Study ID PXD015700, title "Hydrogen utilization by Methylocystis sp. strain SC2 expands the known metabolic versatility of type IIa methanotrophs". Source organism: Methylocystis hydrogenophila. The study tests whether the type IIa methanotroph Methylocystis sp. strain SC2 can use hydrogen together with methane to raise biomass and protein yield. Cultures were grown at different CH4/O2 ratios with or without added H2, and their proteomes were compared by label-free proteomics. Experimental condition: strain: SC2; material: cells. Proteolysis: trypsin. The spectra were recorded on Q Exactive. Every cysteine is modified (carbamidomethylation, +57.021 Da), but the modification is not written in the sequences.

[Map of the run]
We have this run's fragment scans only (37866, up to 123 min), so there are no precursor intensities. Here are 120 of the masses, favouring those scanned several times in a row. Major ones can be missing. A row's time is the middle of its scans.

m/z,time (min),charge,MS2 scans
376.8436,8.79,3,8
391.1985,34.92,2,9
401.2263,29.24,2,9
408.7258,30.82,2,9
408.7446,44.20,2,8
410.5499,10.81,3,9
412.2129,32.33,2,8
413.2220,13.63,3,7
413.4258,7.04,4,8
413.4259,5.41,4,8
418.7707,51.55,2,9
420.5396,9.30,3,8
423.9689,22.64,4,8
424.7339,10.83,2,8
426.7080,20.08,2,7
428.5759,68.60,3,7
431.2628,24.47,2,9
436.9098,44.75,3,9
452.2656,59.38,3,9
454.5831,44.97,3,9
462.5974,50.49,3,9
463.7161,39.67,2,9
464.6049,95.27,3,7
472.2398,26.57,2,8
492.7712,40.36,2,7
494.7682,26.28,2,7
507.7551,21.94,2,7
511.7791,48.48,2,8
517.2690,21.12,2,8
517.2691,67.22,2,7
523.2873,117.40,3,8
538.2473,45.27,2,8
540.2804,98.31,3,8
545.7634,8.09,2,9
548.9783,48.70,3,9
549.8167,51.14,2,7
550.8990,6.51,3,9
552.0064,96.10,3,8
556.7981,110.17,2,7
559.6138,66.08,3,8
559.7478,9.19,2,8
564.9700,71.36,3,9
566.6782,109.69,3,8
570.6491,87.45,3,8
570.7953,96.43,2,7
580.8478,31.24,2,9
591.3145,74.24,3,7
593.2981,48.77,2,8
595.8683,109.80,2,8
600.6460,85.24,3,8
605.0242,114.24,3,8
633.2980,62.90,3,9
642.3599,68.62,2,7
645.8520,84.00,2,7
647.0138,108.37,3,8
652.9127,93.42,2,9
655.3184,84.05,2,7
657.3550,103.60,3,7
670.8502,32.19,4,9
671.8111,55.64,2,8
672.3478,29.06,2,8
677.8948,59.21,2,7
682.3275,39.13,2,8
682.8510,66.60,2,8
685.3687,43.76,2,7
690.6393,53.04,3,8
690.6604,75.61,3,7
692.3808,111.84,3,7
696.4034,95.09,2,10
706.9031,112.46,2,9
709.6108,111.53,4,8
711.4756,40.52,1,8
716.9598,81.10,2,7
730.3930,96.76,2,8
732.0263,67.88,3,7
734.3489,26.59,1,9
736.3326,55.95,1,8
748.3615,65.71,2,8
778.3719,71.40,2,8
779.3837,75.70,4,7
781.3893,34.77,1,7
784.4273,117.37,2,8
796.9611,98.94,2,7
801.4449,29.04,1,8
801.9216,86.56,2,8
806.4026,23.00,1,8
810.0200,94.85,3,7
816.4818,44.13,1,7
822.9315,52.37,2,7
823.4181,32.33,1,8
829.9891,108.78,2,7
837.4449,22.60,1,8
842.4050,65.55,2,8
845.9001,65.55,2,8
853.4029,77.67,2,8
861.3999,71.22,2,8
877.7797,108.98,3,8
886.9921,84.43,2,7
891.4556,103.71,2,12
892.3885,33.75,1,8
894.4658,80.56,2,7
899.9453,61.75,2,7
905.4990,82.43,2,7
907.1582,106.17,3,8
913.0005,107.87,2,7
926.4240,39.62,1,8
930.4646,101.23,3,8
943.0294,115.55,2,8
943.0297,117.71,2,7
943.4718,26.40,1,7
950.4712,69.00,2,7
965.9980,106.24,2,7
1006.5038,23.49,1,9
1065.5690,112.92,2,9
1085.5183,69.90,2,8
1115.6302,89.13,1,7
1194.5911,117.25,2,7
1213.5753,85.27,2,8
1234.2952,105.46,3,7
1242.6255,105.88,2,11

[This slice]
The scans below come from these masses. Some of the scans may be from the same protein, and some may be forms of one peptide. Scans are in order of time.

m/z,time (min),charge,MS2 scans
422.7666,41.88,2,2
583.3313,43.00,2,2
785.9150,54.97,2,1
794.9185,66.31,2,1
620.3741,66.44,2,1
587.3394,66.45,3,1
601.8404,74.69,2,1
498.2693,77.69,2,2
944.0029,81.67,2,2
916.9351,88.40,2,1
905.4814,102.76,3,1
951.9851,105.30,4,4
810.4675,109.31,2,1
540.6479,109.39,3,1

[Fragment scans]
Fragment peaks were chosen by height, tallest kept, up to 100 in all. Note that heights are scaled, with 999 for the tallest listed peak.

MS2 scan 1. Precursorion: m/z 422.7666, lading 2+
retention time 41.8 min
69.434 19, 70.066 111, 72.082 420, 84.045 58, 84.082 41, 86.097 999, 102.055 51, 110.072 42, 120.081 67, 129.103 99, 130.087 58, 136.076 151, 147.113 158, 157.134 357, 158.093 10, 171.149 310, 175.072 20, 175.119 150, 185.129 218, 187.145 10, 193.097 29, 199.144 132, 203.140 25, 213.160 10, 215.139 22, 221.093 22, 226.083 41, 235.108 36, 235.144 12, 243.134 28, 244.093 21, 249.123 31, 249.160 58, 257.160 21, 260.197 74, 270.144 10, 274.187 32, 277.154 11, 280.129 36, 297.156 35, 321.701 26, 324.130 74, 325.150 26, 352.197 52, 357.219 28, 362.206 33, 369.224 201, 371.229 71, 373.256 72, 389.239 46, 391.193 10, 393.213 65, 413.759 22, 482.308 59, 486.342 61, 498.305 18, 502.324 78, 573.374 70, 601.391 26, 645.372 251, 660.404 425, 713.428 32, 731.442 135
Top hit: LASSLVVR
Probability: 99%
Protein: Efflux RND transporter periplasmic adaptor subunit (EHO51_03220, A0A3G8MAC8, Methylocystis rosea)
Annotation: 72.082 Imm-V | 86.097 Imm-L/I | 157.134 a2 | 158.093 y1-NH3 | 171.149 int. VV-CO | 175.072 int. SS | 175.119 y1 | 185.129 b2 | 199.144 int. VV | 213.160 int. LV | 257.160 y2-NH3 | 274.187 y2 | 321.701 y6-H2O^2 | 357.219 y7-H2O^2 | 373.256 y3 | 413.759 p-H2O^2 | 486.342 y4 | 573.374 y5 | 660.404 y6 | 713.428 y7-H2O | 731.442 y7

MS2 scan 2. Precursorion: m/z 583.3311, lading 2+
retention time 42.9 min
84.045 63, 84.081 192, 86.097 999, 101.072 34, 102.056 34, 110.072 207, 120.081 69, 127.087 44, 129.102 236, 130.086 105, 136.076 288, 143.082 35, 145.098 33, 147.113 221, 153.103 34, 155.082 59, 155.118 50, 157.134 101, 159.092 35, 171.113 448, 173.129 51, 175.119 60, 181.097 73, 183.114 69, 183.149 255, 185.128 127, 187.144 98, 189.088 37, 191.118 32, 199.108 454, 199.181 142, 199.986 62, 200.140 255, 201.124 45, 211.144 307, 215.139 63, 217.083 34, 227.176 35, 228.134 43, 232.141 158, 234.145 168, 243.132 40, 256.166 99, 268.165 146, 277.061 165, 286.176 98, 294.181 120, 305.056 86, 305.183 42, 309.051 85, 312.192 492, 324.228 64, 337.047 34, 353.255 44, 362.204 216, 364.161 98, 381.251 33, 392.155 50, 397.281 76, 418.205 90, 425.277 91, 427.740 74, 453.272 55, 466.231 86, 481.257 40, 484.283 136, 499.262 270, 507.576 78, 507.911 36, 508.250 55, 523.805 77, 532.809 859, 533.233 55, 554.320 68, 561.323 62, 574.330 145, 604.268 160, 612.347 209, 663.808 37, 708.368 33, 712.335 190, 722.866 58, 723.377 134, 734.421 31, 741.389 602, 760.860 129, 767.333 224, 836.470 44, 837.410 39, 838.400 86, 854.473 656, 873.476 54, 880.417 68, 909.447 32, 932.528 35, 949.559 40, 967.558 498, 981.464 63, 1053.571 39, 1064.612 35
Top hit: TPLIELHGASK
Probability: 99%
Protein: Cysteine synthase A (EHO51_06655, A0A3G8M3C0, Methylocystis rosea)
Annotation: 84.045 Imm-E-H2O | 84.081 Imm-K-NH3 | 86.097 Imm-L/I | 102.056 Imm-E | 110.072 Imm-H | 129.102 y1-H2O | 130.086 y1-NH3 | 147.113 y1 | 171.113 a2 | 181.097 b2-H2O | 183.149 int. PL-CO | 199.108 b2 | 199.181 int. LI-CO | 211.144 int. PL | 215.139 int. IE-CO | 227.176 int. LI | 234.145 y2 | 243.132 int. IE | 294.181 b3-H2O | 305.183 y3 | 312.192 b3 | 324.228 int. PLI | 362.204 y4 | 397.281 a4 | 425.277 b4 | 427.740 y8^2 | 453.272 int. PLIE | 481.257 y5-H2O | 484.283 y9^2 | 499.262 y5 | 523.805 y10-H2O^2 | 532.809 y10^2 | 554.320 b5 | 574.330 p-H2O^2 | 612.347 y6 | 723.377 y7-H2O | 741.389 y7 | 836.470 y8-H2O | 854.473 y8 | 932.528 b9 | 967.558 y9 | 1064.612 y10

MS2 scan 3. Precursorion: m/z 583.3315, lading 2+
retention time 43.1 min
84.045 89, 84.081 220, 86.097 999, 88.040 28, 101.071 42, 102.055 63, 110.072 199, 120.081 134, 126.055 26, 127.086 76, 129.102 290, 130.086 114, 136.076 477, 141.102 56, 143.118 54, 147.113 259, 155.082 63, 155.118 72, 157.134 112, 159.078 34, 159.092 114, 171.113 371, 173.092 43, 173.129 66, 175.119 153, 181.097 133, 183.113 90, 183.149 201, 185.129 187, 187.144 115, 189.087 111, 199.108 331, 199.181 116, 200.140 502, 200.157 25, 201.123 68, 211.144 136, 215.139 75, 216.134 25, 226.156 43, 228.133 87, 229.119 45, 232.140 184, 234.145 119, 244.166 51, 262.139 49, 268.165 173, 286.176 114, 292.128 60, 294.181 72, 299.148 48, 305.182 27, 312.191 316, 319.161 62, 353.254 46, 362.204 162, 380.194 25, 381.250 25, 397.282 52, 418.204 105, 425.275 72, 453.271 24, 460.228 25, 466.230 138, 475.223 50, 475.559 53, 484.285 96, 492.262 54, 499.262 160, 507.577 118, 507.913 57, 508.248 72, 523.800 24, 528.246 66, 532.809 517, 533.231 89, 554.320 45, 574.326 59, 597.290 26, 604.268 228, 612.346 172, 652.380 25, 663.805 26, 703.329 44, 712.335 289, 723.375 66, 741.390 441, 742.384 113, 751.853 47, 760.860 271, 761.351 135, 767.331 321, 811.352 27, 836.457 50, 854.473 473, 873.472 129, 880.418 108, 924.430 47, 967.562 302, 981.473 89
The same precursor as scan 2 and at about the same time. Shared peaks include that scan's y4, y5, y6, y7, y8, y9, y9^2 and y10^2.
Top hit: TPLIELHGASK
Probability: 99%
Protein: Cysteine synthase A (EHO51_06655, A0A3G8M3C0, Methylocystis rosea)
Annotation: 84.045 Imm-E-H2O | 84.081 Imm-K-NH3 | 86.097 Imm-L/I | 102.055 Imm-E | 110.072 Imm-H | 129.102 y1-H2O | 130.086 y1-NH3 | 147.113 y1 | 159.078 int. AS | 171.113 a2 | 181.097 b2-H2O | 183.149 int. PL-CO | 199.108 b2 | 211.144 int. PL | 216.134 y2-H2O | 234.145 y2 | 294.181 b3-H2O | 305.182 y3 | 312.191 b3 | 362.204 y4 | 380.194 int. ELH | 397.282 a4 | 425.275 b4 | 453.271 int. PLIE | 484.285 y9^2 | 499.262 y5 | 523.800 y10-H2O^2 | 532.809 y10^2 | 554.320 b5 | 574.326 p-H2O^2 | 612.346 y6 | 723.375 y7-H2O | 741.390 y7 | 836.457 y8-H2O | 854.473 y8 | 967.562 y9

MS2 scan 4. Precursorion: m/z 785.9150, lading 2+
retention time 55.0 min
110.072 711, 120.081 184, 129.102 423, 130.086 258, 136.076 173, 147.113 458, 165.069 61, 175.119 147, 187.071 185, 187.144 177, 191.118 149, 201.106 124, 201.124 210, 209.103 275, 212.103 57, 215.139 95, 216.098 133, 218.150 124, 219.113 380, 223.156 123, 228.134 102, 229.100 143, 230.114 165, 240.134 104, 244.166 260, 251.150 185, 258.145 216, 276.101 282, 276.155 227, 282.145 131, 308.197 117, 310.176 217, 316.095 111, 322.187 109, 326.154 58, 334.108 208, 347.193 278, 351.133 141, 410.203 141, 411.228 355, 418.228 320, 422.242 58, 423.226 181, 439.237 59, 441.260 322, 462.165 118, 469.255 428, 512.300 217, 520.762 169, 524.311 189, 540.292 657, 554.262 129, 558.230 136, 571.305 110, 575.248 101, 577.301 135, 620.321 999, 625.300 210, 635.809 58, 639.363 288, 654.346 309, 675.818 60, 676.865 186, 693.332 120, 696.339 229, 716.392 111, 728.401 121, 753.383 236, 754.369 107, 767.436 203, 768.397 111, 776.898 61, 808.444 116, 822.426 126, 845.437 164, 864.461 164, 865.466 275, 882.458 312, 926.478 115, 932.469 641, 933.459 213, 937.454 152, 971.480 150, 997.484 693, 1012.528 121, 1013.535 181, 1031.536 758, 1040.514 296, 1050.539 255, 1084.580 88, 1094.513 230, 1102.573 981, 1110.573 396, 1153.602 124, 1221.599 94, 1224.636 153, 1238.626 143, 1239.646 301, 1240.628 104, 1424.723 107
Top hit: AFLHAVSEANLAAEK
Probability: 99%
Protein: Efflux RND transporter periplasmic adaptor subunit (EHO51_03220, A0A3G8MAC8, Methylocystis rosea)
Annotation: 110.072 Imm-H | 120.081 Imm-F | 129.102 y1-H2O | 130.086 y1-NH3 | 147.113 y1 | 191.118 a2 | 209.103 int. HA | 219.113 b2 | 223.156 int. LH-CO | 228.134 int. NL | 251.150 int. LH | 258.145 y2-H2O | 276.155 y2 | 322.187 int. LHA | 347.193 y3 | 418.228 y4 | 423.226 y8^2 | 441.260 a4 | 469.255 b4 | 512.300 a5 | 520.762 b10^2 | 540.292 b5 | 577.301 b11^2 | 620.321 y12^2 | 639.363 b6 | 676.865 y13^2 | 716.392 y7 | 845.437 y8 | 926.478 b9 | 932.469 y9 | 1013.535 y10-H2O | 1031.536 y10 | 1040.514 b10 | 1102.573 y11 | 1153.602 b11 | 1224.636 b12 | 1424.723 b14

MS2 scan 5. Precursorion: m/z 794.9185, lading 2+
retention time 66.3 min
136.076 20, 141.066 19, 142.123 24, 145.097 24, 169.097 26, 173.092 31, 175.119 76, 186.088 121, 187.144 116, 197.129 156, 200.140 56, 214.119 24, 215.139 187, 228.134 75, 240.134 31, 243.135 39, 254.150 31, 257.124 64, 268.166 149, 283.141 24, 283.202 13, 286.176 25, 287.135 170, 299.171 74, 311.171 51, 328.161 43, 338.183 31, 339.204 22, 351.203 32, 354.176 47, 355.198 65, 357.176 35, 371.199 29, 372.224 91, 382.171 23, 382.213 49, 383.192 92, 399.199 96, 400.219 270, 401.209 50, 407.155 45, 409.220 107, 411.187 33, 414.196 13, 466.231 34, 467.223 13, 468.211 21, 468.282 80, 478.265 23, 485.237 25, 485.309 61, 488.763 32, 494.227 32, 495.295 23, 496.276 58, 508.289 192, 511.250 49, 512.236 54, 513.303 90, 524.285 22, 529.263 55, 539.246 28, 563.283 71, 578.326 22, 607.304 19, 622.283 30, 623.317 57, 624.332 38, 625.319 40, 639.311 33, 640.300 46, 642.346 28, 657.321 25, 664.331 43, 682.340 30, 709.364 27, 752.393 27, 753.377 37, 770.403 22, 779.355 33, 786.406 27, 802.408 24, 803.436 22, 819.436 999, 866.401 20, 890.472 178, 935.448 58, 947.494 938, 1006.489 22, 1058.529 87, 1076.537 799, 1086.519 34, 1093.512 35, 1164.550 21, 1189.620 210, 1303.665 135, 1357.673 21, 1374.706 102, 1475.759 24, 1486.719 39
Top hit: ITANLEGAPVDVAYR
Probability: 99%
Protein: Cysteine synthase A (EHO51_06655, A0A3G8M3C0, Methylocystis rosea)
Annotation: 136.076 Imm-Y | 145.097 int. TA-CO | 169.097 int. AP | 173.092 int. TA | 175.119 y1 | 186.088 int. AN | 187.144 a2 | 197.129 b2-H2O | 200.140 int. NL-CO | 215.139 b2 | 228.134 int. NL | 243.135 int. LE | 268.166 b3-H2O | 286.176 b3 | 287.135 int. TAN | 299.171 int. ANL | 338.183 y2 | 357.176 int. NLE | 372.224 a4 | 382.213 b4-H2O | 383.192 b4-NH3 | 400.219 b4 | 409.220 y3 | 414.196 int. NLEG | 485.309 a5 | 495.295 b5-H2O | 496.276 b5-NH3 | 508.289 y4 | 513.303 b5 | 623.317 y5 | 624.332 b6-H2O | 625.319 b6-NH3 | 642.346 b6 | 682.340 b7-NH3 | 752.393 b8-H2O | 753.377 b8-NH3 | 770.403 b8 | 786.406 p-NH3^2 | 802.408 y7-NH3 | 819.436 y7 | 890.472 y8 | 947.494 y9 | 1058.529 y10-H2O | 1076.537 y10 | 1189.620 y11 | 1303.665 y12 | 1357.673 y13-NH3 | 1374.706 y13 | 1475.759 y14

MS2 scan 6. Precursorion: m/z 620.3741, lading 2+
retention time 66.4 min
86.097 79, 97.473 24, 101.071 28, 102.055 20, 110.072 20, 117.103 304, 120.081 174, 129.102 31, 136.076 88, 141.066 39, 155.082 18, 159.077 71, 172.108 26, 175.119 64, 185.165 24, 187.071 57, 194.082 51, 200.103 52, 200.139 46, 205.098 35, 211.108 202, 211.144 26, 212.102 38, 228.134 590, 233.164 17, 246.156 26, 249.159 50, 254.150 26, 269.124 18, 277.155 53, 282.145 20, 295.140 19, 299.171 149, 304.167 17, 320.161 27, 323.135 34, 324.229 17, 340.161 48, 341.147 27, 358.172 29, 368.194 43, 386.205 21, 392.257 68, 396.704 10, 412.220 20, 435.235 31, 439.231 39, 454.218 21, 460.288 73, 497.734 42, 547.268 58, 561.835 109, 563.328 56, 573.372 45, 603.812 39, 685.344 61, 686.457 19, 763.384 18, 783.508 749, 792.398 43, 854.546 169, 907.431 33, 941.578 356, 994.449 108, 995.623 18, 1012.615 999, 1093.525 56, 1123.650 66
Top hit: VQASAPLITIAR
Probability: 99%
Protein: Efflux RND transporter periplasmic adaptor subunit (EHO51_03220, A0A3G8MAC8, Methylocystis rosea)
Annotation: 86.097 Imm-L/I | 101.071 Imm-Q | 141.066 int. AS-H2O | 159.077 int. AS | 172.108 int. QA-CO | 175.119 y1 | 200.103 int. QA | 200.139 a2 | 211.108 b2-NH3 | 211.144 int. PL | 228.134 b2 | 246.156 y2 | 282.145 b3-NH3 | 299.171 b3 | 324.229 int. PLI | 358.172 int. QASA | 368.194 b4-H2O | 386.205 b4 | 392.257 y7^2 | 439.231 b5-H2O | 460.288 y4 | 561.835 y11-H2O^2 | 573.372 y5 | 686.457 y6 | 783.508 y7 | 854.546 y8 | 941.578 y9 | 1012.615 y10 | 1123.650 y11-NH3

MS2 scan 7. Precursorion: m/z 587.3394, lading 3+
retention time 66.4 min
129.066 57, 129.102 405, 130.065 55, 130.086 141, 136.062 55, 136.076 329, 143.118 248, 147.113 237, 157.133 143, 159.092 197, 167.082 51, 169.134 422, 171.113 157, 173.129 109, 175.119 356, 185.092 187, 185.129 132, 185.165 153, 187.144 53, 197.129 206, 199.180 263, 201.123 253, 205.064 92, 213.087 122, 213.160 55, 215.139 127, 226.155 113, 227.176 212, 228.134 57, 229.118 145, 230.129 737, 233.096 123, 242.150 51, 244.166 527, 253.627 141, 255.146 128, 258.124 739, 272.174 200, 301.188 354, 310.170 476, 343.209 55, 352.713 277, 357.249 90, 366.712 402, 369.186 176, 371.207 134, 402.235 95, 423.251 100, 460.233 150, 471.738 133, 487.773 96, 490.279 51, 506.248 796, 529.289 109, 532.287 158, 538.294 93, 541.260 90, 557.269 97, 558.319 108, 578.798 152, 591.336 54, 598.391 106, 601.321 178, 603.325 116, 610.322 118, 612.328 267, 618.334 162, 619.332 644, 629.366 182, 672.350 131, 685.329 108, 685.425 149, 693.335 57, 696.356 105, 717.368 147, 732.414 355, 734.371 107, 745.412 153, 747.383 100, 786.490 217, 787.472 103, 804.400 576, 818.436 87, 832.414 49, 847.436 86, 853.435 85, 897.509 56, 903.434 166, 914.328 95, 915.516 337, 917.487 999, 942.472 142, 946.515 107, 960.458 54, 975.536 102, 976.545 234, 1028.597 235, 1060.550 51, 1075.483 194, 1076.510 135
Top hit: no reliable match

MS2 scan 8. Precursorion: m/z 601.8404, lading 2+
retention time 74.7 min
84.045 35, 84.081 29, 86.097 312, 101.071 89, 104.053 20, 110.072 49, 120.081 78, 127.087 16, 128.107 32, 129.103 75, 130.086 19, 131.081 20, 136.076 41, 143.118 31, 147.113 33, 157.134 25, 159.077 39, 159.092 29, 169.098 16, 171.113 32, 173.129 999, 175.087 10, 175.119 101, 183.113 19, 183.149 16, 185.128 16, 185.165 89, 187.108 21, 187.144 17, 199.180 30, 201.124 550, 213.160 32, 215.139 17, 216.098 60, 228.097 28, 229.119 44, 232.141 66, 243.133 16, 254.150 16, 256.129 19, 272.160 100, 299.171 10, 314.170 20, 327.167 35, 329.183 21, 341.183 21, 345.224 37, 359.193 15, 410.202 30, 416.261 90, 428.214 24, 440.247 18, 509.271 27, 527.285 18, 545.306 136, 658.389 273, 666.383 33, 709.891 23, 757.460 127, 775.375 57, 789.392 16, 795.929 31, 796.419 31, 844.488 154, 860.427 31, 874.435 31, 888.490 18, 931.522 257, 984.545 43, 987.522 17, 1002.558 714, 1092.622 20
Top hit: TVASSVIEAIGR
Probability: 99%
Protein: Cysteine synthase A (EHO51_06655, A0A3G8M3C0, Methylocystis rosea)
Annotation: 84.045 Imm-E-H2O | 86.097 Imm-L/I | 131.081 int. AS-CO | 143.118 int. VA-CO | 157.134 int. AI-CO | 159.077 int. AS | 169.098 int. SV-H2O | 171.113 int. VA | 173.129 a2 | 175.119 y1 | 183.113 b2-H2O | 185.128 int. AI | 185.165 int. VI-CO | 187.108 int. SV | 201.124 b2 | 213.160 int. VI | 215.139 int. IE-CO | 232.141 y2 | 243.133 int. IE | 254.150 b3-H2O | 272.160 b3 | 314.170 int. IEA | 341.183 b4-H2O | 345.224 y3 | 359.193 b4 | 416.261 y4 | 428.214 b5-H2O | 527.285 b6-H2O | 545.306 y5 | 757.460 y7 | 844.488 y8 | 931.522 y9 | 984.545 y10-H2O | 1002.558 y10

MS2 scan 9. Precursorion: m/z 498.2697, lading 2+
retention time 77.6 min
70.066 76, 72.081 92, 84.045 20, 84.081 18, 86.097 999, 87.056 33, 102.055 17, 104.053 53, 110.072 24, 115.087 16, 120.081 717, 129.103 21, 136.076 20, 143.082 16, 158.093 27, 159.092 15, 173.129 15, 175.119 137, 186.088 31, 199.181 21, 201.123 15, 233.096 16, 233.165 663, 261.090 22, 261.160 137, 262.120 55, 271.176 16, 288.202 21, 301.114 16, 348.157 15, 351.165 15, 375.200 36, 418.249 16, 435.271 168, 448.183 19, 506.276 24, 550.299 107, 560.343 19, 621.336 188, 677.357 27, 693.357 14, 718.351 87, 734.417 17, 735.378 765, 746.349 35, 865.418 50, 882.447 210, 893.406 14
Top hit: LFNADFLR
Probability: 99%
Protein: Cysteine synthase A (EHO51_06655, A0A3G8M3C0, Methylocystis rosea)
Annotation: 86.097 Imm-L/I | 87.056 Imm-N | 120.081 Imm-F | 158.093 y1-NH3 | 175.119 y1 | 186.088 int. NA | 233.165 a2 | 261.160 b2 | 262.120 int. FN | 271.176 y2-NH3 | 288.202 y2 | 301.114 int. NAD | 375.200 b3 | 418.249 y3-NH3 | 435.271 y3 | 448.183 int. FNAD | 550.299 y4 | 621.336 y5 | 718.351 y6-NH3 | 735.378 y6 | 865.418 y7-NH3 | 882.447 y7

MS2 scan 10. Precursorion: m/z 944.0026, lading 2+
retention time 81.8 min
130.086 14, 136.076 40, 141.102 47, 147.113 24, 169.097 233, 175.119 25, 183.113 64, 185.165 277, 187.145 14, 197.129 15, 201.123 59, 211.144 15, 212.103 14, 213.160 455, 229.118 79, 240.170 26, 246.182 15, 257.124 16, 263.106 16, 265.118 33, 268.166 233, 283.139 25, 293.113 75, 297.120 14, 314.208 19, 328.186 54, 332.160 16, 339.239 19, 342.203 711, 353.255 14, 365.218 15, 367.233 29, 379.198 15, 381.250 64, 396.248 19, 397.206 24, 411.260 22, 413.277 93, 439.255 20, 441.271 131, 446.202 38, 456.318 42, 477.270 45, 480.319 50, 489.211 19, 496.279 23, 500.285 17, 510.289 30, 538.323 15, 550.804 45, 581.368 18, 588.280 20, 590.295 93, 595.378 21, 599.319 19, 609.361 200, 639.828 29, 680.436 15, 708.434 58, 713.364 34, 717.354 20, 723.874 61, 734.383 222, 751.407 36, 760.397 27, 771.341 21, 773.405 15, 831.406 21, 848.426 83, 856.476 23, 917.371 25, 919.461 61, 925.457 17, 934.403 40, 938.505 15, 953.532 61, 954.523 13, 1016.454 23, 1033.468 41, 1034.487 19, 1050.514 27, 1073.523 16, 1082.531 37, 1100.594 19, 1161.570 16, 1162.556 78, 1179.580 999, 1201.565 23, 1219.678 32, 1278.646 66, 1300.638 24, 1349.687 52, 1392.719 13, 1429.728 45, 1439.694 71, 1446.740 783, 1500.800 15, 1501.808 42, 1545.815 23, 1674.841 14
Top hit: LVEVPAVPYANPNNYVK
Probability: 99%
Protein: Cysteine synthase A (EHO51_06655, A0A3G8M3C0, Methylocystis rosea)
Annotation: 130.086 y1-NH3 | 136.076 Imm-Y | 141.102 int. PA-CO | 147.113 y1 | 169.097 int. PA | 185.165 a2 | 197.129 int. VP | 201.123 int. VE-CO | 212.103 int. NP | 213.160 b2 | 229.118 int. VE | 246.182 y2 | 268.166 int. VPA | 283.139 int. ANP | 314.208 a3 | 328.186 int. VEV | 332.160 int. PYA | 342.203 b3 | 365.218 int. PAVP | 367.233 int. VPAV | 397.206 int. EVPA | 413.277 a4 | 441.271 b4 | 446.202 int. PYAN | 489.211 int. PNNY | 538.323 b5 | 581.368 a6 | 588.280 int. PNNYV | 590.295 y10^2 | 599.319 int. PAVPYA | 609.361 b6 | 639.828 y11^2 | 680.436 a7 | 708.434 b7 | 717.354 y6-NH3 | 723.874 y13^2 | 734.383 y6 | 773.405 y14^2 | 831.406 y7-NH3 | 848.426 y7 | 919.461 y8 | 1082.531 y9 | 1162.556 y10-NH3 | 1179.580 y10 | 1278.646 y11 | 1349.687 y12 | 1446.740 y13 | 1545.815 y14 | 1674.841 y15

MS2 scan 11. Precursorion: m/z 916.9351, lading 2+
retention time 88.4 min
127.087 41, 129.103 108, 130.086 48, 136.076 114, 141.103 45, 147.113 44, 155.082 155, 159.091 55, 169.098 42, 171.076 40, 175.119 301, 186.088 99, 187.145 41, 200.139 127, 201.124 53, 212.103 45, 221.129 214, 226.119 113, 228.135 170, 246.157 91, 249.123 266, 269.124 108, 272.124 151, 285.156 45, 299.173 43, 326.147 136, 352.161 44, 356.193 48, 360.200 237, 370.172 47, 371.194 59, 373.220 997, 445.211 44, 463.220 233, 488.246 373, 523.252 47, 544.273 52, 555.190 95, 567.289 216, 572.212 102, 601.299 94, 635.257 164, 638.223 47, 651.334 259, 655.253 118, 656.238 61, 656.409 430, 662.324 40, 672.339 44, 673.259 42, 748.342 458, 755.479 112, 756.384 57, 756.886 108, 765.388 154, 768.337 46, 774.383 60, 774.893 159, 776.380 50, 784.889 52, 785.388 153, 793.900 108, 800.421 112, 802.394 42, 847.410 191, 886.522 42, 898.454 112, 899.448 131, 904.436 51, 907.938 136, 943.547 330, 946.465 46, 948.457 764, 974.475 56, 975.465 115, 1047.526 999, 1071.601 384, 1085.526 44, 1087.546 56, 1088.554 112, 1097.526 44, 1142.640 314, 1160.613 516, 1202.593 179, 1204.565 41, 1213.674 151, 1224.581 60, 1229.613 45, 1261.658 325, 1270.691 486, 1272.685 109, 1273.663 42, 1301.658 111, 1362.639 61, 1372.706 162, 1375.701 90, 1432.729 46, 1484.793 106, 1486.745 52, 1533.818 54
Top hit: DMGPGNTIVTVLCDGGAR
Probability: 99%
Protein: a variant or close relative of Cysteine synthase A (EHO51_06655, A0A3G8M3C0, Methylocystis rosea)
Annotation: 175.119 y1 | 186.088 int. GGA | 212.103 int. GPG | 246.157 y2 | 269.124 int. PGN | 326.147 int. GPGN | 360.200 y4 | 370.172 int. PGNT | 555.190 b6-NH3 | 572.212 b6 | 635.257 y6 | 655.253 b7-H2O | 656.238 b7-NH3 | 673.259 b7 | 748.342 y7 | 756.384 y15-H2O^2 | 756.886 y15-NH3^2 | 765.388 y15^2 | 768.337 b8-H2O | 784.889 y16-H2O^2 | 785.388 y16-NH3^2 | 793.900 y16^2 | 847.410 y8 | 907.938 p-H2O^2 | 948.457 y9 | 1047.526 y10 | 1085.526 b11 | 1160.613 y11 | 1261.658 y12 | 1375.701 y13 | 1432.729 y14
Likely also present: TFVDVGAAQGMVPVTIAR (2+, m/z 916.49): 249.123 b2 | 463.220 b4 | 656.409 y6 | 755.479 y7 | 886.522 y8 | 946.465 b10 | 1071.601 y10 | 1142.640 y11 | 1213.674 y12 | 1270.691 y13 | 1484.793 y15

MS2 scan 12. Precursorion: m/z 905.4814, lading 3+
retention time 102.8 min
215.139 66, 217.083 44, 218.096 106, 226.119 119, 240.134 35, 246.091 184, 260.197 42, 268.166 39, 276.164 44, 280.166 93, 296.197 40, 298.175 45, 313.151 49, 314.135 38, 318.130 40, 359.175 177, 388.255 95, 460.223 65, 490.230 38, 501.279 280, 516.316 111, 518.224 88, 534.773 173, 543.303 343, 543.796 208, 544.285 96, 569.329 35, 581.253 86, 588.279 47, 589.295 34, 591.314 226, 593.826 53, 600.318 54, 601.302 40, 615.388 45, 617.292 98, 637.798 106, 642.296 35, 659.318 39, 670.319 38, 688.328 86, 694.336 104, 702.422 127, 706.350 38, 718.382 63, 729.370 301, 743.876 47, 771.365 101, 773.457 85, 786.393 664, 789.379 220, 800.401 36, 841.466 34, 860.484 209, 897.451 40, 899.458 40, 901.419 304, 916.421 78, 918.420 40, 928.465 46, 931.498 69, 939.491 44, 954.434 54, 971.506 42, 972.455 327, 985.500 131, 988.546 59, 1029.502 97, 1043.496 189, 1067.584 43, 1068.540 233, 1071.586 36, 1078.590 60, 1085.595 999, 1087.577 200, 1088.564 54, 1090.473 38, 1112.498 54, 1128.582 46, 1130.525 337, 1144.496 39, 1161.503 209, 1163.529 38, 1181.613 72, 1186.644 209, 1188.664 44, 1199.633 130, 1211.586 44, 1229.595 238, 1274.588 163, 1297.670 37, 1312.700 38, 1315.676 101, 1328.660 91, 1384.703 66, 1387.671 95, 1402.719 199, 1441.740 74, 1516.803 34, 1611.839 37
Top hit: SPEGFVATPVTLLSETPQSASVQGALK
Probability: 99%
Protein: Efflux RND transporter periplasmic adaptor subunit (EHO51_03220, A0A3G8MAC8, Methylocystis rosea)
Annotation: 260.197 y2 | 280.166 int. TPV-H2O | 298.175 int. TPV | 313.151 int. PQS | 314.135 b3 | 318.130 int. SET | 388.255 y4 | 490.230 a5 | 516.316 y5 | 518.224 b5 | 543.303 y11^2 | 589.295 a6 | 593.826 y12^2 | 601.302 int. PEGFVA | 615.388 y6 | 617.292 b6 | 670.319 b7-H2O | 688.328 b7 | 702.422 y7 | 771.365 b8-H2O | 773.457 y8 | 789.379 b8 | 860.484 y9 | 971.506 y10-NH3 | 985.500 b10 | 988.546 y10 | 1067.584 y11-H2O | 1068.540 b11-H2O | 1085.595 y11 | 1181.613 b12-H2O | 1186.644 y12 | 1199.633 b12 | 1297.670 y13-H2O | 1315.676 y13 | 1384.703 y14-H2O | 1402.719 y14 | 1611.839 b16-H2O

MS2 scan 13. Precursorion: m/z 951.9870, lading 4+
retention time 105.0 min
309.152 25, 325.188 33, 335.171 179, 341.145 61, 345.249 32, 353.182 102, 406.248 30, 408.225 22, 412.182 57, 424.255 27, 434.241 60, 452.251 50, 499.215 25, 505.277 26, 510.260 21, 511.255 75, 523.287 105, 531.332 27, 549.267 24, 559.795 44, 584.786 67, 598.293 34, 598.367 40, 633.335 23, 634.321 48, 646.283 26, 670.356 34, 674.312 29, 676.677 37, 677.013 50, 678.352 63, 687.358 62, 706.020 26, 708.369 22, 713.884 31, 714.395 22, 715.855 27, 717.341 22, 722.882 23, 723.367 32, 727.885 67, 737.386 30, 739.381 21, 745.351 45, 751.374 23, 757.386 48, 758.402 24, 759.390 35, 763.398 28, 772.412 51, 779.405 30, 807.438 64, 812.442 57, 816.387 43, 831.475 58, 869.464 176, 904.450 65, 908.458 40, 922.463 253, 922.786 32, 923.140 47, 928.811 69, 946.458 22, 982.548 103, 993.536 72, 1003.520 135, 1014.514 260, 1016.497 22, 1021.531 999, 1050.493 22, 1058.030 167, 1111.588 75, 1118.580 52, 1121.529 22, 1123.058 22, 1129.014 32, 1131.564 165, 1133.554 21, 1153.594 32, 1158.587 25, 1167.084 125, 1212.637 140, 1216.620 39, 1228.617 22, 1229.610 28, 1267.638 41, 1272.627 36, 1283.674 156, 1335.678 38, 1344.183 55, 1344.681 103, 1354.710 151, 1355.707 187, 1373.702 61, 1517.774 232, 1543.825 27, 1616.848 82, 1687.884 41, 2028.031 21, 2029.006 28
Top hit: no reliable match

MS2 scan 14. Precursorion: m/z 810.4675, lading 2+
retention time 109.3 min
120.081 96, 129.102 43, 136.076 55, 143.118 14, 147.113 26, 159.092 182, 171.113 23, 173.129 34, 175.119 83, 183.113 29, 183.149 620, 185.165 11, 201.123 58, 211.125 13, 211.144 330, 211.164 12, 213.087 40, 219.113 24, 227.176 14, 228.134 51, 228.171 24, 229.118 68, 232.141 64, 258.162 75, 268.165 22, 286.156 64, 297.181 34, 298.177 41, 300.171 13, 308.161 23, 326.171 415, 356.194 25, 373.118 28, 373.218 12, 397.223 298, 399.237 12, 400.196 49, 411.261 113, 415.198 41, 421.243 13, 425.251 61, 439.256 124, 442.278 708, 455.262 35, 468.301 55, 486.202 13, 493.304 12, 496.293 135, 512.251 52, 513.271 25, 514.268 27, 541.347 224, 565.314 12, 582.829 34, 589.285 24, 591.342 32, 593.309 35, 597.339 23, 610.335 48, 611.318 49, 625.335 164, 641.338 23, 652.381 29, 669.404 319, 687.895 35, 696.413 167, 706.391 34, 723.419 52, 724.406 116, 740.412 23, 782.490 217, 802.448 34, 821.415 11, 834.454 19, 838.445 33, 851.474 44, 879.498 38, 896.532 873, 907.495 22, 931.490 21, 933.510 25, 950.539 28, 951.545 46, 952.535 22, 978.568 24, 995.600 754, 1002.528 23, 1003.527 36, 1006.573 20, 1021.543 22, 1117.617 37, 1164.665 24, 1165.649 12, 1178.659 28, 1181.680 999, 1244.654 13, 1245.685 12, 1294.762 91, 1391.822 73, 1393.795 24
Top hit: LDPIWVNLQVPLGR
Probability: 99%
Protein: Efflux RND transporter periplasmic adaptor subunit (EHO51_03220, A0A3G8MAC8, Methylocystis rosea)
Annotation: 143.118 int. LG-CO | 159.092 Imm-W | 171.113 int. LG | 175.119 y1 | 183.149 int. PI-CO | 201.123 a2 | 211.144 int. PI | 213.087 int. DP | 228.134 int. NL | 229.118 b2 | 232.141 y2 | 258.162 int. WV-CO | 268.165 int. PLG | 286.156 int. WV | 298.177 a3 | 300.171 int. IW | 308.161 b3-H2O | 326.171 b3 | 356.194 int. NLQ | 397.223 int. PIW | 399.237 int. IWV | 400.196 int. WVN | 411.261 a4 | 421.243 b4-H2O | 425.251 y4-NH3 | 439.256 b4 | 442.278 y4 | 455.262 int. VNLQ | 496.293 int. PIWV | 512.251 int. DPIW | 541.347 y5 | 582.829 y10-NH3^2 | 591.342 y10^2 | 597.339 a5 | 610.335 int. PIWVN | 625.335 b5 | 652.381 y6-NH3 | 669.404 y6 | 687.895 y12-NH3^2 | 696.413 y12^2 | 706.391 b6-H2O | 723.419 int. PIWVNL | 724.406 b6 | 782.490 y7 | 821.415 b7-NH3 | 838.445 b7 | 879.498 y8-NH3 | 896.532 y8 | 978.568 y9-NH3 | 995.600 y9 | 1178.659 b10 | 1181.680 y10 | 1294.762 y11 | 1391.822 y12

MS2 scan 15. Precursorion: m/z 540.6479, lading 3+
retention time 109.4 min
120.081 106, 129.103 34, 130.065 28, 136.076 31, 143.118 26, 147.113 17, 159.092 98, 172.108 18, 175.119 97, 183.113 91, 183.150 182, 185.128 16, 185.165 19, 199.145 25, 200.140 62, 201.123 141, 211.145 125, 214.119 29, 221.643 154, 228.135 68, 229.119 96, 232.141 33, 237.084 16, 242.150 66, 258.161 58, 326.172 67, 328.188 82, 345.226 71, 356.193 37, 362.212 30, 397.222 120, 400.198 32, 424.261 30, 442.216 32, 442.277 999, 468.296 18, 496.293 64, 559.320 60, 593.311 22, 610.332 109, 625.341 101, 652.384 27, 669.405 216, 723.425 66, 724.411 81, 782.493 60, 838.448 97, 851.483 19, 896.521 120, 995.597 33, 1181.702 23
Same neutral mass as scan 14, at another charge and at about the same time. The peaks in common include scan 14's b7, y1, y2, y4, y6, y7, y8 and y9.
Top hit: LDPIWVNLQVPLGR
Probability: 99%
Protein: Efflux RND transporter periplasmic adaptor subunit (EHO51_03220, A0A3G8MAC8, Methylocystis rosea)
Annotation: 159.092 Imm-W | 175.119 y1 | 183.150 int. PI-CO | 200.140 int. NL-CO | 201.123 a2 | 211.145 int. PI | 214.119 int. VN | 221.643 y4^2 | 228.135 int. NL | 229.119 b2 | 232.141 y2 | 242.150 int. LQ | 326.172 b3 | 345.226 y3 | 356.193 int. NLQ | 397.222 int. PIW | 400.198 int. WVN | 442.277 y4 | 496.293 int. PIWV | 610.332 int. PIWVN | 625.341 b5 | 652.384 y6-NH3 | 669.405 y6 | 723.425 int. PIWVNL | 724.411 b6 | 782.493 y7 | 838.448 b7 | 896.521 y8 | 995.597 y9

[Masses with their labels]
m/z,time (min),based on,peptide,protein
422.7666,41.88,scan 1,LASSLVVR,Efflux RND transporter periplasmic adaptor subunit (A0A3G8MAC8)
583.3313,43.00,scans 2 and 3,TPLIELHGASK,Cysteine synthase A (A0A3G8M3C0)
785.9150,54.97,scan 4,AFLHAVSEANLAAEK,Efflux RND transporter periplasmic adaptor subunit (A0A3G8MAC8)
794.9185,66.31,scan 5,ITANLEGAPVDVAYR,Cysteine synthase A (A0A3G8M3C0)
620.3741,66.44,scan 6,VQASAPLITIAR,Efflux RND transporter periplasmic adaptor subunit (A0A3G8MAC8)
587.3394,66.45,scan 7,unlabelled,-
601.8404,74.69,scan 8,TVASSVIEAIGR,Cysteine synthase A (A0A3G8M3C0)
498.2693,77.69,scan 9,LFNADFLR,Cysteine synthase A (A0A3G8M3C0)
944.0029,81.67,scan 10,LVEVPAVPYANPNNYVK,Cysteine synthase A (A0A3G8M3C0)
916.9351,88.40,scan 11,DMGPGNTIVTVLCDGGAR,a variant or close relative of Cysteine synthase A (A0A3G8M3C0)
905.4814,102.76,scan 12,SPEGFVATPVTLLSETPQSASVQGALK,Efflux RND transporter periplasmic adaptor subunit (A0A3G8MAC8)
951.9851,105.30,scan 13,unlabelled,-
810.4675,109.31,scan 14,LDPIWVNLQVPLGR,Efflux RND transporter periplasmic adaptor subunit (A0A3G8MAC8)
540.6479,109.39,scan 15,LDPIWVNLQVPLGR,Efflux RND transporter periplasmic adaptor subunit (A0A3G8MAC8)

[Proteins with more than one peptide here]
- Scans 1, 4, 6, 12, 14 and 15: 5 peptides of Efflux RND transporter periplasmic adaptor subunit (EHO51_03220, A0A3G8MAC8, Methylocystis rosea). These scans cover residues 131-145, 203-210, 228-253 and 341-367 of its 389 residues.
- Scans 2, 3, 5, 8, 9, 10 and 11: 6 peptides of Cysteine synthase A (EHO51_06655, A0A3G8M3C0, Methylocystis rosea) or of its close relatives.